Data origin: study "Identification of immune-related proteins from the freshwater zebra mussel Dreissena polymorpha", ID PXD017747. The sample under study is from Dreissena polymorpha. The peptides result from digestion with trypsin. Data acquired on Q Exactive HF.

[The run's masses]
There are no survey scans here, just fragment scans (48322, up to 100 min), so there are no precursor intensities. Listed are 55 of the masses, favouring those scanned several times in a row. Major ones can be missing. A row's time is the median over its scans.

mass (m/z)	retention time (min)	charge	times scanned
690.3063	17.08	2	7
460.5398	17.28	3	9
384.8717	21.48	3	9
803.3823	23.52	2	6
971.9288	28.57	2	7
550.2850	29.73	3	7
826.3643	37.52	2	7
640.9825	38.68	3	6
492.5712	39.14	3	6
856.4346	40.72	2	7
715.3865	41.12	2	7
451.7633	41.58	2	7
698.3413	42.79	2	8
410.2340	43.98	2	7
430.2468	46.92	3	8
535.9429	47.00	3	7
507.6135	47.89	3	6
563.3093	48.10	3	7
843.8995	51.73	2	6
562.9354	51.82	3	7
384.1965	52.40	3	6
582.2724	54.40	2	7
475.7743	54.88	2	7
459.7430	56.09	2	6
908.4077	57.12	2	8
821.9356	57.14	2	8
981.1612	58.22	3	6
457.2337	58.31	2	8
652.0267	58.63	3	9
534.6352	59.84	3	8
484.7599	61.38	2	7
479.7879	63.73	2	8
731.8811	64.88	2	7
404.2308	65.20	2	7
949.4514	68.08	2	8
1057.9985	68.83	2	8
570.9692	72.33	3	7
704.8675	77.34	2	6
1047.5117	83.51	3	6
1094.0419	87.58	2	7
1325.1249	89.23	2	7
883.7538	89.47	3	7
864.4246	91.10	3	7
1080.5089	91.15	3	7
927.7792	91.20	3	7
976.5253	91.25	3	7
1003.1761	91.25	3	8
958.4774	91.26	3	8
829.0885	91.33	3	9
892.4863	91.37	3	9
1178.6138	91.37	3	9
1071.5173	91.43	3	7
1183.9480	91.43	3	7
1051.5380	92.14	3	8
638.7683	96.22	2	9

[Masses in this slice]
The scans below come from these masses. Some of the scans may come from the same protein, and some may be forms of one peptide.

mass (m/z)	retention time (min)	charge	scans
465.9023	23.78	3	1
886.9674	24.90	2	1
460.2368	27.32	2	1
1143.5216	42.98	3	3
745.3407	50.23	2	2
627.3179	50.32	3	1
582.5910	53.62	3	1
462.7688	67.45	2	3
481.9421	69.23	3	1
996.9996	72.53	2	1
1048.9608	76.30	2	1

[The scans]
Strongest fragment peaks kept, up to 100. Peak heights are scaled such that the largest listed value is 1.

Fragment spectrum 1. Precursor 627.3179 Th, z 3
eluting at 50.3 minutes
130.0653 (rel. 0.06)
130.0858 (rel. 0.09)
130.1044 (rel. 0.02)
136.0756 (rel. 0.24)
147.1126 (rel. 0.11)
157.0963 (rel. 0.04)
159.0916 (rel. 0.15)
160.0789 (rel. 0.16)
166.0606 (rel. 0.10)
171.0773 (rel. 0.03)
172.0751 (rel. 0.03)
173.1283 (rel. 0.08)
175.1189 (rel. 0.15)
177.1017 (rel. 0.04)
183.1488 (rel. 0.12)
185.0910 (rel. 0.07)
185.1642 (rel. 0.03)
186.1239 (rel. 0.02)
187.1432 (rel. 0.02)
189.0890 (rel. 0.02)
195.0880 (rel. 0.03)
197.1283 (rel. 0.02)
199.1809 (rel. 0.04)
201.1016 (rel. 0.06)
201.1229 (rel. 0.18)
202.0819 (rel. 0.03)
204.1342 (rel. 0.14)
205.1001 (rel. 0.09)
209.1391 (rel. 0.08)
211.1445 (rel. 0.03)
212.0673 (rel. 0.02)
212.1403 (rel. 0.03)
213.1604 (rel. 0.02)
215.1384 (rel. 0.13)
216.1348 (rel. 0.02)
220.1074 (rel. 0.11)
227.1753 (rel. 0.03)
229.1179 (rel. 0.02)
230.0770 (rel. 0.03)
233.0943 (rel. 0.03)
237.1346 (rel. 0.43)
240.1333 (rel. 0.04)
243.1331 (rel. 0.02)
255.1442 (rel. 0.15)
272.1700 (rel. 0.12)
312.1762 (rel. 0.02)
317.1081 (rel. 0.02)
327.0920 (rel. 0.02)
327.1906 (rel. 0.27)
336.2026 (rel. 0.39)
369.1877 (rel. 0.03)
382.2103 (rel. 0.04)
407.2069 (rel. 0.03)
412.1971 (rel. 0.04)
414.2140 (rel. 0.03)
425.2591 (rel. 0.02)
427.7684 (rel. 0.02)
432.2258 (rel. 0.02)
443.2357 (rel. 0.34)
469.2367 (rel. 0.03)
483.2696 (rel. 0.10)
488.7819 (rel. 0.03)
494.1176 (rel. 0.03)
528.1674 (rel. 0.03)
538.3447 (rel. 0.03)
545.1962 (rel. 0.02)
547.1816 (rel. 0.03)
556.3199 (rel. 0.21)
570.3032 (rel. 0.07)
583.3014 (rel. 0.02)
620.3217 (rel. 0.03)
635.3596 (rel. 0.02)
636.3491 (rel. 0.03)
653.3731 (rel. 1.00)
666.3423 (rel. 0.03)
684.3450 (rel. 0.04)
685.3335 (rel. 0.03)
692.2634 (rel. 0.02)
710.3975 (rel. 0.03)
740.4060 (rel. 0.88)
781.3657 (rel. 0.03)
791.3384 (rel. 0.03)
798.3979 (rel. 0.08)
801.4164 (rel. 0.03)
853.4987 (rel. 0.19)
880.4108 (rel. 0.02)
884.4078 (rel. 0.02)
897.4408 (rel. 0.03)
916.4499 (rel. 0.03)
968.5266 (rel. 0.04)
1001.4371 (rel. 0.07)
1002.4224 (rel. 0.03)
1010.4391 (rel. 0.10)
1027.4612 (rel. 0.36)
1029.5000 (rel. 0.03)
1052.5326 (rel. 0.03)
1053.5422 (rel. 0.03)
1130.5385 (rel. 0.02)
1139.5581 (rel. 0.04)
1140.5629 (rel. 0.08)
Annotation:
- y1+, 175.1189
- y2+, 272.1700
- y4+, 443.2357
- y5+, 556.3199
- y6+, 653.3731
- y6++, 327.1906
- y7+, 740.4060
- b2+, 237.1346
- b3+, 336.2026
- b4+, 483.2696
- b5+, 570.3032
- b6+, 684.3450
- b7+, 798.3979
- b9+, 1027.4612
- y2-NH3+, 255.1442
- y3-NH3+, 369.1877
- y6-NH3+, 636.3491
- b6-H2O+, 666.3423
- b7-NH3+, 781.3657
- b9-NH3+, 1010.4391
- a2+, 209.1391
- internal SP-CO, 157.0963
- internal IS-CO, 173.1283
- internal PL-CO, 183.1488
- internal SP, 185.0910
- internal IS, 201.1229
- internal SN, 202.0819
- internal PL, 211.1445
- internal DI, 229.1179
- internal ND, 230.0770
- internal PLGN, 382.2103
Sequence: VHVFSNNNDISPLGNPR
How sure: near certain
Not ruled out: -
From: Amine oxidase (DPMN_110670, A0A9D4QP63)

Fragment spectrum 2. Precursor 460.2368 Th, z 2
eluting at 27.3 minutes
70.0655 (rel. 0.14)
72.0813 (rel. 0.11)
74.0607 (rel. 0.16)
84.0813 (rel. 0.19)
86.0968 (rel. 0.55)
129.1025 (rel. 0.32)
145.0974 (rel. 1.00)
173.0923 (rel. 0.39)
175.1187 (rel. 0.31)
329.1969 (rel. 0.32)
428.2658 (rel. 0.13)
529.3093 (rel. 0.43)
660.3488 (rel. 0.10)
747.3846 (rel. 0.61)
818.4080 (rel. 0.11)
Annotation:
- y1+, 175.1187
- y3+, 329.1969
- y4+, 428.2658
- y5+, 529.3093
- y6+, 660.3488
- y7+, 747.3846
- y8+, 818.4080
- b2+, 173.0923
- a1+, 74.0607
- a2+, 145.0974
- imm P, 70.0655
- imm V, 72.0813
Sequence: TASMTVGPR
How sure: near certain
Not ruled out: -
From: Catalase (DPMN_042143, A0A9D4HWP6)

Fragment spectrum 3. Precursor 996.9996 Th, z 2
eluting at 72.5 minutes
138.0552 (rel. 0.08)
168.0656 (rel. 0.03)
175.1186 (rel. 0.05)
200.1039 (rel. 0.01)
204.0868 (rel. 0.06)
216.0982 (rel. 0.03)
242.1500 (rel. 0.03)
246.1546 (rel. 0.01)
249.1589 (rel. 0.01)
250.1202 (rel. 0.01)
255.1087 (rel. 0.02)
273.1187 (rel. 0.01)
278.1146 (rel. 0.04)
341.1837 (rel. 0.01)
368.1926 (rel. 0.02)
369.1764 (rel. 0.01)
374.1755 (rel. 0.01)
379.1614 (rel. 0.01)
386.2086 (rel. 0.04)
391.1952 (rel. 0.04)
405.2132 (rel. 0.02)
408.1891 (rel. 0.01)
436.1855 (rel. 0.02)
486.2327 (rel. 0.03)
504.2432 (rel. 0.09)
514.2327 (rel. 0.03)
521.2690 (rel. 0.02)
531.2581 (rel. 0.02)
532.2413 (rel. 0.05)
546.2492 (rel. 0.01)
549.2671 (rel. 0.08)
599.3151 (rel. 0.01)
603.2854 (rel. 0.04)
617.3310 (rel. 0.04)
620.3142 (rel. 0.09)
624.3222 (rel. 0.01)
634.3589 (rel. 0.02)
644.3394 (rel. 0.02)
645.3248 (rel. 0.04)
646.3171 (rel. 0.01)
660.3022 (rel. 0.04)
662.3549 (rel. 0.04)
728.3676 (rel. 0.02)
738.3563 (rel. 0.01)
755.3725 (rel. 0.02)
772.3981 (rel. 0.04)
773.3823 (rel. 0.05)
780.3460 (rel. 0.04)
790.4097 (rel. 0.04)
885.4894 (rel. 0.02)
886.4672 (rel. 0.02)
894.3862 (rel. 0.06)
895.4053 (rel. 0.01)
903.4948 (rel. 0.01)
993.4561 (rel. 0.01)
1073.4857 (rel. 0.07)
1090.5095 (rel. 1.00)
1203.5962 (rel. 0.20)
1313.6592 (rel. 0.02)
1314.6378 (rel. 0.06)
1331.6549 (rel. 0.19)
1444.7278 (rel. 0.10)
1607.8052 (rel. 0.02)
Annotation:
- y1+, 175.1186
- y2+, 246.1546
- y5+, 620.3142
- y6+, 780.3460
- y7+, 894.3862
- y8+, 993.4561
- y9+, 1090.5095
- y10+, 1203.5962
- y11+, 1331.6549
- y12+, 1444.7278
- y13+, 1607.8052
- b4+, 386.2086
- b5+, 549.2671
- b6+, 662.3549
- b7+, 790.4097
- b8+, 903.4948
- y5-NH3+, 603.2854
- y9-NH3+, 1073.4857
- y11-NH3+, 1314.6378
- b4-H2O+, 368.1926
- b4-NH3+, 369.1764
- b5-H2O+, 531.2581
- b5-NH3+, 532.2413
- b6-H2O+, 644.3394
- b6-NH3+, 645.3248
- b7-H2O+, 772.3981
- b7-NH3+, 773.3823
- b8-H2O+, 885.4894
- b8-NH3+, 886.4672
- a5+, 521.2690
- a6+, 634.3589
- internal TN, 216.0982
- internal LQ, 242.1500
- internal NY-CO, 250.1202
- internal GTN-H2O, 255.1087
- internal GTN, 273.1187
- internal NY, 278.1146
- internal TNY, 379.1614
- internal NYL, 391.1952
- internal YLQ, 405.2132
- internal GTNY, 436.1855
Sequence: LGTNYLQIPVNC(+57.02)PYNAR
How sure: near certain
Not ruled out: -
From: Catalase (DPMN_042143, A0A9D4HWP6)

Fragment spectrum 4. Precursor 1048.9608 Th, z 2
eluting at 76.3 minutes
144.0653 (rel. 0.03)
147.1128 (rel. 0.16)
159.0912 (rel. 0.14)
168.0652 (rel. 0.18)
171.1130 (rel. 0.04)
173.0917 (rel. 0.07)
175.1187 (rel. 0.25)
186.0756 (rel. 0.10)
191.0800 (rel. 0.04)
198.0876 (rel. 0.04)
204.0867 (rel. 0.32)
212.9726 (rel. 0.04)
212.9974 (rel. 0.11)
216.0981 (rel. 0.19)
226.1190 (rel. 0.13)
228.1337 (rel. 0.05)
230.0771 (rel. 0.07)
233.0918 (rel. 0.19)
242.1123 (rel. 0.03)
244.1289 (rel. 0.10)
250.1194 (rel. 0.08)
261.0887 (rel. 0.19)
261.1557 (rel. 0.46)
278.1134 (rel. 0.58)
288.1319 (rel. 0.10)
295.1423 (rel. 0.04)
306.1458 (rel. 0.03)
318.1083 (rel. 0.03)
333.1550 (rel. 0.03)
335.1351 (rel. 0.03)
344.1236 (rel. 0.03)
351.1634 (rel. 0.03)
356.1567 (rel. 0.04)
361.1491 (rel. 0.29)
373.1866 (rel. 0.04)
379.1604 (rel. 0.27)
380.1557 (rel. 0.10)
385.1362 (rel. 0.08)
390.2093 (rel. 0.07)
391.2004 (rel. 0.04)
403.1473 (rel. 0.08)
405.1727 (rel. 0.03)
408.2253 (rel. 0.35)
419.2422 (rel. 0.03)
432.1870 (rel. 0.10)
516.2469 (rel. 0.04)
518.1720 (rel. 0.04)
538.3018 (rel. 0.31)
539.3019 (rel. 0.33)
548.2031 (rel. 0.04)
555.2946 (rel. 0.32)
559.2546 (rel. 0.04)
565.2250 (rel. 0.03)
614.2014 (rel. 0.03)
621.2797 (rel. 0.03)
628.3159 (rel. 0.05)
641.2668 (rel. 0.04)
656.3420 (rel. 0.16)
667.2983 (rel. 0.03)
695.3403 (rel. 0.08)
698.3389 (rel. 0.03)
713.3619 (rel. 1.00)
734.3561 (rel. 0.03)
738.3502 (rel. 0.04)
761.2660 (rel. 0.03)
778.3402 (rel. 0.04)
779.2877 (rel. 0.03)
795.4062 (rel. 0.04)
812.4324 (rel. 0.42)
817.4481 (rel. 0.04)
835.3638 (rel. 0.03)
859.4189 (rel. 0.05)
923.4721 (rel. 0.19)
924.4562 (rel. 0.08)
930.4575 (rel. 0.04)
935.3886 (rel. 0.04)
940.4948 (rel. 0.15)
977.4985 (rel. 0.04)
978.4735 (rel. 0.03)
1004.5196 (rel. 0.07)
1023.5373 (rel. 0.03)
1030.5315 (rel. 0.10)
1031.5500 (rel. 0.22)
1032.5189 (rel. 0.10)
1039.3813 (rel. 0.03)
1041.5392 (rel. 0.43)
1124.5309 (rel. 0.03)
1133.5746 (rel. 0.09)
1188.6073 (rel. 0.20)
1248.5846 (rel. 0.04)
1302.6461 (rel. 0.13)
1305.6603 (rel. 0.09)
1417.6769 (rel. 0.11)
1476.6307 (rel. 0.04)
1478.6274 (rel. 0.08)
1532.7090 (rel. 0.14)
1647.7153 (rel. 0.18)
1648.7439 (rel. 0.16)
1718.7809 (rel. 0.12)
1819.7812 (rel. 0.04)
Annotation:
- y1+, 147.1128
- y2+, 261.1557
- y3+, 408.2253
- y4+, 555.2946
- y5+, 656.3420
- y6+, 713.3619
- y7+, 812.4324
- y8+, 940.4948
- y9+, 1041.5392
- y10+, 1188.6073
- y11+, 1302.6461
- y12+, 1417.6769
- y13+, 1532.7090
- y14+, 1647.7153
- y15+, 1718.7809
- b2+, 278.1134
- b3+, 379.1604
- b5+, 565.2250
- y2-NH3+, 244.1289
- y3-NH3+, 391.2004
- y7-NH3+, 795.4062
- y8-NH3+, 923.4721
- y9-H2O+, 1023.5373
- b2-NH3+, 261.0887
- b3-H2O+, 361.1491
- b4-H2O+, 432.1870
- b5-NH3+, 548.2031
- a2+, 250.1194
- a3+, 351.1634
- internal TA, 173.0917
- internal NT-H2O, 198.0876
- internal NT, 216.0981
- internal QV, 228.1337
- internal DN, 230.0771
- internal FF, 295.1423
- internal GTF, 306.1458
- internal TADD, 403.1473
Sequence: YNTADDDNFTQVGTFFNK
How sure: near certain
Not ruled out: -
From: Catalase (DPMN_042143, A0A9D4HWP6)

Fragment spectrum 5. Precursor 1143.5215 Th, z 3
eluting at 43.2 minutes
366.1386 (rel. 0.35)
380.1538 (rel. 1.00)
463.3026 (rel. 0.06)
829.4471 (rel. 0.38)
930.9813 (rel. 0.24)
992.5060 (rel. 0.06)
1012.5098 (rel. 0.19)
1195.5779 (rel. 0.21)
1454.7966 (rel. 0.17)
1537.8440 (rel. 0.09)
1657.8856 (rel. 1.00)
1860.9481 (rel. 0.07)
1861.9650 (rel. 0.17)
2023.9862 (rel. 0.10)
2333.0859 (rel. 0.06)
Annotation: -
Sequence: no confident match

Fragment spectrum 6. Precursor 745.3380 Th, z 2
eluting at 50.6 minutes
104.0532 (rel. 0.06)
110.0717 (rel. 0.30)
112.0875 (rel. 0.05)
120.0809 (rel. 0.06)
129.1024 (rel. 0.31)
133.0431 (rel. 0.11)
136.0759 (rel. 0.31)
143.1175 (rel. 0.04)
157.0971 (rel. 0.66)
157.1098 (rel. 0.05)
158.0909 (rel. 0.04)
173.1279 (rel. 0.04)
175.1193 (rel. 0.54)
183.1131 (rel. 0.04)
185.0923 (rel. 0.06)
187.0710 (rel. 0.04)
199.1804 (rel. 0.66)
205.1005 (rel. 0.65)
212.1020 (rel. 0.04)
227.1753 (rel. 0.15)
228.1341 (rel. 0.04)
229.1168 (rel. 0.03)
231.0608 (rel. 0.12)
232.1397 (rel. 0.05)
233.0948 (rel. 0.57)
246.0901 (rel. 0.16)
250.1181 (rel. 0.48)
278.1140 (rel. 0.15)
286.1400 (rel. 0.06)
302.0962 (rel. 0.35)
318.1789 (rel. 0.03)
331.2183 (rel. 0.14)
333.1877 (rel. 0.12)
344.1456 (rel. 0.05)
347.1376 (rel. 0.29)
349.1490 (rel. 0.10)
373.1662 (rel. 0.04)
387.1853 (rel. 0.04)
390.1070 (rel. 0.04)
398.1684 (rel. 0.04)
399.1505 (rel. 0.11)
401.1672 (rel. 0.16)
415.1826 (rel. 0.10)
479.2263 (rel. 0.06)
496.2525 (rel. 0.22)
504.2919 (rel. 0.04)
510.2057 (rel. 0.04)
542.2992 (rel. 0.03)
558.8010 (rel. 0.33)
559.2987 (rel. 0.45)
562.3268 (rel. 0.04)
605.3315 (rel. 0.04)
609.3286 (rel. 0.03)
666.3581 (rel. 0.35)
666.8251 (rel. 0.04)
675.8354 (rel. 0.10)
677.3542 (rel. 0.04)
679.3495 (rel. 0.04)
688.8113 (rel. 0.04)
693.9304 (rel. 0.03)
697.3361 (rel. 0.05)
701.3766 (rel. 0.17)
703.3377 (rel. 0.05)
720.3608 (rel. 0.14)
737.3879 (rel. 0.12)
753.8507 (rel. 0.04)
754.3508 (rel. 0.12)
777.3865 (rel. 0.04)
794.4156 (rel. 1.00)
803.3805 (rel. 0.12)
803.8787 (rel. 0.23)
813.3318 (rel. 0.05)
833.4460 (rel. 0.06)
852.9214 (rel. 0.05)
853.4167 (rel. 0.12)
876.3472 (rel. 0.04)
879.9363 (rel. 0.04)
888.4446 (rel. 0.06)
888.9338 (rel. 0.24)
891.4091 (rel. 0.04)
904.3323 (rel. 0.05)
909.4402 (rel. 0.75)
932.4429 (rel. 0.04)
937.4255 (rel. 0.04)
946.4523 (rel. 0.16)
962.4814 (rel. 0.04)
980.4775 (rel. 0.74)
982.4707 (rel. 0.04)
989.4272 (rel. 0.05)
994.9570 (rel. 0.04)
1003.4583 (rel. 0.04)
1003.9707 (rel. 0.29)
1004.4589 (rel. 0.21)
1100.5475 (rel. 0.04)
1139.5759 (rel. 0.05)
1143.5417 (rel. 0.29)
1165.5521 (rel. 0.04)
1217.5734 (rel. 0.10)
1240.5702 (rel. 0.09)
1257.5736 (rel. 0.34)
Annotation:
- y1+, 175.1193
- y3+, 333.1877
- y4+, 496.2525
- y5+, 609.3286
- y6+, 666.3581
- y7+, 737.3879
- y8+, 794.4156
- y9+, 909.4402
- y10+, 980.4775
- y11+, 1143.5417
- y12+, 1257.5736
- b2+, 233.0948
- b3+, 347.1376
- b4+, 510.2057
- y1-H2O+, 157.1098
- y1-NH3+, 158.0909
- y4-NH3+, 479.2263
- y7-NH3+, 720.3608
- y8-NH3+, 777.3865
- y10-H2O+, 962.4814
- y12-NH3+, 1240.5702
- a2+, 205.1005
- internal AD, 187.0710
- internal MN, 246.0901
- internal NY-CO, 250.1181
- internal NY, 278.1140
- internal NYA, 349.1490
- imm M, 104.0532
- imm R-NH3, 112.0875
- imm Y, 136.0759
Sequence: TMNYADGAGIYGTR
How sure: near certain
Not ruled out: -
From: Amine oxidase (DPMN_110670, A0A9D4QP63)
Looks chimeric with: C(+57.02)RPDGTGC(+57.02)LPSTC(+57.02)APC(+57.02)LVGR, 3+, precursor 745.34. Ions: y2+ 232.1397, y6+ 701.3766, b8+ 904.3323, y8+ 932.4429, y11+ 1217.5734

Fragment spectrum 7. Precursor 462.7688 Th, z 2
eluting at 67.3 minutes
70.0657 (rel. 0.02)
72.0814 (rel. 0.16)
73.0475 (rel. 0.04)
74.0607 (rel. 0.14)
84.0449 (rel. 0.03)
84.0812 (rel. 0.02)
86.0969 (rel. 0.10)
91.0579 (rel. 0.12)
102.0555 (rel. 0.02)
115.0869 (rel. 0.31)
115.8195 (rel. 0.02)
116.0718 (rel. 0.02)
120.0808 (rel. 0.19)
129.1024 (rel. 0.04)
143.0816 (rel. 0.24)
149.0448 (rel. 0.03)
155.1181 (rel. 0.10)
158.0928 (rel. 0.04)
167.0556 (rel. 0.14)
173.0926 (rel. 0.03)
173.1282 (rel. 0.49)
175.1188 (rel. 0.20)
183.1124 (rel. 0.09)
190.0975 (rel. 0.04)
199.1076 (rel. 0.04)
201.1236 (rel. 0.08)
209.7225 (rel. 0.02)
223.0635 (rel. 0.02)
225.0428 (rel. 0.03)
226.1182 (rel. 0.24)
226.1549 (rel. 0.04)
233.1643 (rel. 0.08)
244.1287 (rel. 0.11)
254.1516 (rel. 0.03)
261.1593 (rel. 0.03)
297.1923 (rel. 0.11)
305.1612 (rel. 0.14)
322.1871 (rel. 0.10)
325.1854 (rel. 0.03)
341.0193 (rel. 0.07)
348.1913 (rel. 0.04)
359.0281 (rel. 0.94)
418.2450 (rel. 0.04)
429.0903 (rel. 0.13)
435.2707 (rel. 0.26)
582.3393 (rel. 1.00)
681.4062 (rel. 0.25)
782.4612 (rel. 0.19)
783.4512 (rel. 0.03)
Annotation:
- y1+, 175.1188
- y2+, 322.1871
- y3+, 435.2707
- y4+, 582.3393
- y5+, 681.4062
- y6+, 782.4612
- b2+, 143.0816
- b3+, 244.1287
- y1-NH3+, 158.0928
- y2-NH3+, 305.1612
- y3-NH3+, 418.2450
- b3-H2O+, 226.1182
- b4-H2O+, 325.1854
- a2+, 115.0869
- internal AT, 173.0926
- internal TV-CO, 173.1282
- internal TV-H2O, 183.1124
- internal TV, 201.1236
- internal FI-CO, 233.1643
- internal FI, 261.1593
- internal TVF, 348.1913
- imm V, 72.0814
- imm T, 74.0607
- imm L/I, 86.0969
- imm F, 120.0808
Sequence: AATVFIFR
How sure: near certain
Not ruled out: -
From: Amine oxidase (DPMN_110670, A0A9D4QP63)

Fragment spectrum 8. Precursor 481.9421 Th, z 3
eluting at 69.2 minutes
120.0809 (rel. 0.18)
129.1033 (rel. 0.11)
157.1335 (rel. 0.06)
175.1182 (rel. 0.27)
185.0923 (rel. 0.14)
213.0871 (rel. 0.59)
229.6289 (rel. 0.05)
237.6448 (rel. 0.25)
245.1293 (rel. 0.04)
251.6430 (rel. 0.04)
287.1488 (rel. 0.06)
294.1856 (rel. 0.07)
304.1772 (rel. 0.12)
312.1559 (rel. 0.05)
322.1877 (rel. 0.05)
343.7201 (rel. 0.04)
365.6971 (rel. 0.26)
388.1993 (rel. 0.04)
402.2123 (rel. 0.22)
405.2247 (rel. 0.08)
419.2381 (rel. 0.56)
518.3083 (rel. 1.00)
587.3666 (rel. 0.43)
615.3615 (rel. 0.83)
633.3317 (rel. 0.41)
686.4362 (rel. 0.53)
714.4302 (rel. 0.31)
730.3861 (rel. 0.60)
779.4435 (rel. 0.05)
Annotation:
- y1+, 175.1182
- y2+, 322.1877
- y3+, 419.2381
- y4+, 518.3083
- y5+, 633.3317
- y6+, 730.3861
- y6++, 365.6971
- b2+, 304.1772
- b3+, 405.2247
- b4++, 251.6430
- b5+, 615.3615
- b6+, 714.4302
- y3-NH3+, 402.2123
- b2-NH3+, 287.1488
- b3-NH3+, 388.1993
- a5+, 587.3666
- a6+, 686.4362
- internal PD-CO, 185.0923
- internal PD, 213.0871
- internal PF, 245.1293
- internal VPD, 312.1559
- imm F, 120.0809
Sequence: FRTPLVPDVPFR
How sure: near certain
Not ruled out: -
From: Amine oxidase (DPMN_110670, A0A9D4QP63)

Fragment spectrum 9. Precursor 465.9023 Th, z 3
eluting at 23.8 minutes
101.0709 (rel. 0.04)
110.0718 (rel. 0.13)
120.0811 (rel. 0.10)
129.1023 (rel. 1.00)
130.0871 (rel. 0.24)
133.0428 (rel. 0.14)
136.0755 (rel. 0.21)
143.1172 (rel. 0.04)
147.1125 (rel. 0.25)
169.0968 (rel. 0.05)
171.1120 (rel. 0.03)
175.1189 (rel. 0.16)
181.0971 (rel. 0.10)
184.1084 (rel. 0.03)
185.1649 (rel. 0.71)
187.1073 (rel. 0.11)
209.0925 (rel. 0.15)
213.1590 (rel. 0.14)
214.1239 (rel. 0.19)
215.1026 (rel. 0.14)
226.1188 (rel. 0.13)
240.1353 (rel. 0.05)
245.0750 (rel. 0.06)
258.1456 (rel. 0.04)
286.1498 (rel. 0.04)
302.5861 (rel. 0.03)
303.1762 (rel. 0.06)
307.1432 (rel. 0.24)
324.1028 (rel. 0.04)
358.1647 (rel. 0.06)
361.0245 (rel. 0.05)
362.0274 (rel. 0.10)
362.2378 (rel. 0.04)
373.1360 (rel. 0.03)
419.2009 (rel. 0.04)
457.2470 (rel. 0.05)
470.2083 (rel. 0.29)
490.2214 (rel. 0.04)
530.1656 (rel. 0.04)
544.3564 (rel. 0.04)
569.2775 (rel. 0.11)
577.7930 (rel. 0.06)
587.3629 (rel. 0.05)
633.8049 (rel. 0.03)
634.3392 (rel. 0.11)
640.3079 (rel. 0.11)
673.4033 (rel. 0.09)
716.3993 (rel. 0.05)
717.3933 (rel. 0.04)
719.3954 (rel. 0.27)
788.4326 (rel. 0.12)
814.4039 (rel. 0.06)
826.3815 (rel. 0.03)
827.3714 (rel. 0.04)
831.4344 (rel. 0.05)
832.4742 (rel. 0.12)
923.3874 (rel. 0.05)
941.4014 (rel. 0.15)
Annotation:
- y1+, 147.1125
- y2+, 307.1432
- y3+, 470.2083
- y4+, 569.2775
- y5+, 640.3079
- y7+, 826.3815
- y8+, 941.4014
- b2+, 213.1590
- y1-H2O+, 129.1023
- y1-NH3+, 130.0871
- y8-H2O+, 923.3874
- a2+, 185.1649
- internal DGEA, 373.1360
- imm C(cam), 133.0428
- imm Y, 136.0755
Sequence: LVNKDGEAVYC(+57.02)K
How sure: near certain
Not ruled out: -
From: Catalase (DPMN_042143, A0A9D4HWP6)

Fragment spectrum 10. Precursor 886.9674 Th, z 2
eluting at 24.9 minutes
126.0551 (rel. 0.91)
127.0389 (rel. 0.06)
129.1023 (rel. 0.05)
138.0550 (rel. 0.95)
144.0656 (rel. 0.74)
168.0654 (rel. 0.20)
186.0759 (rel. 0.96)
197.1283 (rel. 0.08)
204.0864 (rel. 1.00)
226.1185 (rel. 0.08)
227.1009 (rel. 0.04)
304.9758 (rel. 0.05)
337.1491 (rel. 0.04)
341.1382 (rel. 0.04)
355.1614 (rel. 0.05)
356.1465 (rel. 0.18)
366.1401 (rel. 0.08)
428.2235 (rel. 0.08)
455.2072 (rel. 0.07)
Annotation: -
Sequence: unidentified

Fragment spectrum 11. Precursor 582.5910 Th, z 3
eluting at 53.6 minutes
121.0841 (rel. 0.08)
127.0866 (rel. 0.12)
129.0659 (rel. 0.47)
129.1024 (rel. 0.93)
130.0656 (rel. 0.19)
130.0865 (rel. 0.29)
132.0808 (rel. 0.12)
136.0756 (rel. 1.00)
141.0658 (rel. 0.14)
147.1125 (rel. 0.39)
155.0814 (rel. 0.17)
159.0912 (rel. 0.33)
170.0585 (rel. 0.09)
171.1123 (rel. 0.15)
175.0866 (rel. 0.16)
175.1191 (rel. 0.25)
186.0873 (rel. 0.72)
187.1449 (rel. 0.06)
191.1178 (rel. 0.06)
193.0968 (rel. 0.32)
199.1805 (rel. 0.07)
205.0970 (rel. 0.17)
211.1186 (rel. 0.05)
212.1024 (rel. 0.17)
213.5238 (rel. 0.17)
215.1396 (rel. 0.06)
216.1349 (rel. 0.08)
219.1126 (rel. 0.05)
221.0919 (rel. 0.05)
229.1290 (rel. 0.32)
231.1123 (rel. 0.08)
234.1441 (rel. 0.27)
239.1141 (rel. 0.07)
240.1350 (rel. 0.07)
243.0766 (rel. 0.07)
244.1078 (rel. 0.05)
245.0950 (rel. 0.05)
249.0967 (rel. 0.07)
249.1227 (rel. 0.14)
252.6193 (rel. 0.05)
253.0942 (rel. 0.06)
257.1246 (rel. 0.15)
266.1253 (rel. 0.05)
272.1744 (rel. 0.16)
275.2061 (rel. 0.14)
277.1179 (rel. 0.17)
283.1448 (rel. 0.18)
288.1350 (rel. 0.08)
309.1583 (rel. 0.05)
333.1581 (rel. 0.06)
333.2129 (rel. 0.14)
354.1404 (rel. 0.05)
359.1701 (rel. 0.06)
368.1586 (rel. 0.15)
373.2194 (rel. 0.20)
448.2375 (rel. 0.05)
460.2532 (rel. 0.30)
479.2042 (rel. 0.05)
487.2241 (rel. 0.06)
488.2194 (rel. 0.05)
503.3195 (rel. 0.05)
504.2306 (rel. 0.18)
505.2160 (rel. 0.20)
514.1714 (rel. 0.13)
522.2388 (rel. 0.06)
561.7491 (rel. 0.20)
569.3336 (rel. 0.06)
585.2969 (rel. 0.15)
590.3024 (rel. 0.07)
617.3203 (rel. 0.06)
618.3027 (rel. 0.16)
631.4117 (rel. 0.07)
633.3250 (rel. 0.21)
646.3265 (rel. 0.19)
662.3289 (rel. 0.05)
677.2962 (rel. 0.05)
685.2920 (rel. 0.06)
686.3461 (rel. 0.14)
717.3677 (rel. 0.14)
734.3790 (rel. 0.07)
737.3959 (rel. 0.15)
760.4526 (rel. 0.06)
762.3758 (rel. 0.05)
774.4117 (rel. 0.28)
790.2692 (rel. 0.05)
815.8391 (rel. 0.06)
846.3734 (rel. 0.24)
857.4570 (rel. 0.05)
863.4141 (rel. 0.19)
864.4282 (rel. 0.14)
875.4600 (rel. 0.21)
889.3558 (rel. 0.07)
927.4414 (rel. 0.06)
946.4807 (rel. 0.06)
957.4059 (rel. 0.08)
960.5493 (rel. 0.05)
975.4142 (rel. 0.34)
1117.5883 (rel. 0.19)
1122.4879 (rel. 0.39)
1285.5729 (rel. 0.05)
Annotation:
- y1+, 147.1125
- y2+, 234.1441
- y3+, 333.2129
- y4+, 448.2375
- y5+, 585.2969
- y6+, 686.3461
- y7+, 846.3734
- y8+, 975.4142
- y8++, 488.2194
- y9+, 1122.4879
- y9++, 561.7491
- b2+, 129.0659
- b3+, 186.0873
- b4+, 257.1246
- y1-H2O+, 129.1024
- y1-NH3+, 130.0865
- y2-H2O+, 216.1349
- y8-H2O+, 957.4059
- y8-H2O++, 479.2042
- b4-H2O+, 239.1141
- a4+, 229.1290
- internal GAFG, 333.1581
- internal THD, 354.1404
- internal FGY, 368.1586
- internal C(+57.02)THD, 514.1714
- imm Y, 136.0756
Sequence: GAGAFGYFEC(+57.02)THDVSK
How sure: near certain
Not ruled out: -
From: Catalase (DPMN_042143, A0A9D4HWP6)

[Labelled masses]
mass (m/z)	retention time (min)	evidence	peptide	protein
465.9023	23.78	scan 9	LVNKDGEAVYC(+57.02)K	Catalase (A0A9D4HWP6)
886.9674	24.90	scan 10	no label	-
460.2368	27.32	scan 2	TASMTVGPR	Catalase (A0A9D4HWP6)
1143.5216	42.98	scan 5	no label	-
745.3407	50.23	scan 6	TMNYADGAGIYGTR	Amine oxidase (A0A9D4QP63)
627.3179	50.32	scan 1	VHVFSNNNDISPLGNPR	Amine oxidase (A0A9D4QP63)
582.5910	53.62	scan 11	GAGAFGYFEC(+57.02)THDVSK	Catalase (A0A9D4HWP6)
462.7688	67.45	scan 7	AATVFIFR	Amine oxidase (A0A9D4QP63)
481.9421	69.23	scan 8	FRTPLVPDVPFR	Amine oxidase (A0A9D4QP63)
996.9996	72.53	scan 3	LGTNYLQIPVNC(+57.02)PYNAR	Catalase (A0A9D4HWP6)
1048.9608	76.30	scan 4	YNTADDDNFTQVGTFFNK	Catalase (A0A9D4HWP6)

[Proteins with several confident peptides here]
- Scans 1, 6, 7 and 8: 4 peptides of Amine oxidase (DPMN_110670, A0A9D4QP63). These scans cover residues 171-178, 357-368, 438-451 and 645-661 of its 831 residues.
- Scans 2, 3, 4, 9 and 11: 5 peptides of Catalase (DPMN_042143, A0A9D4HWP6). These scans cover residues 36-44, 75-90, 219-230, 363-379 and 430-447 of its 510 residues.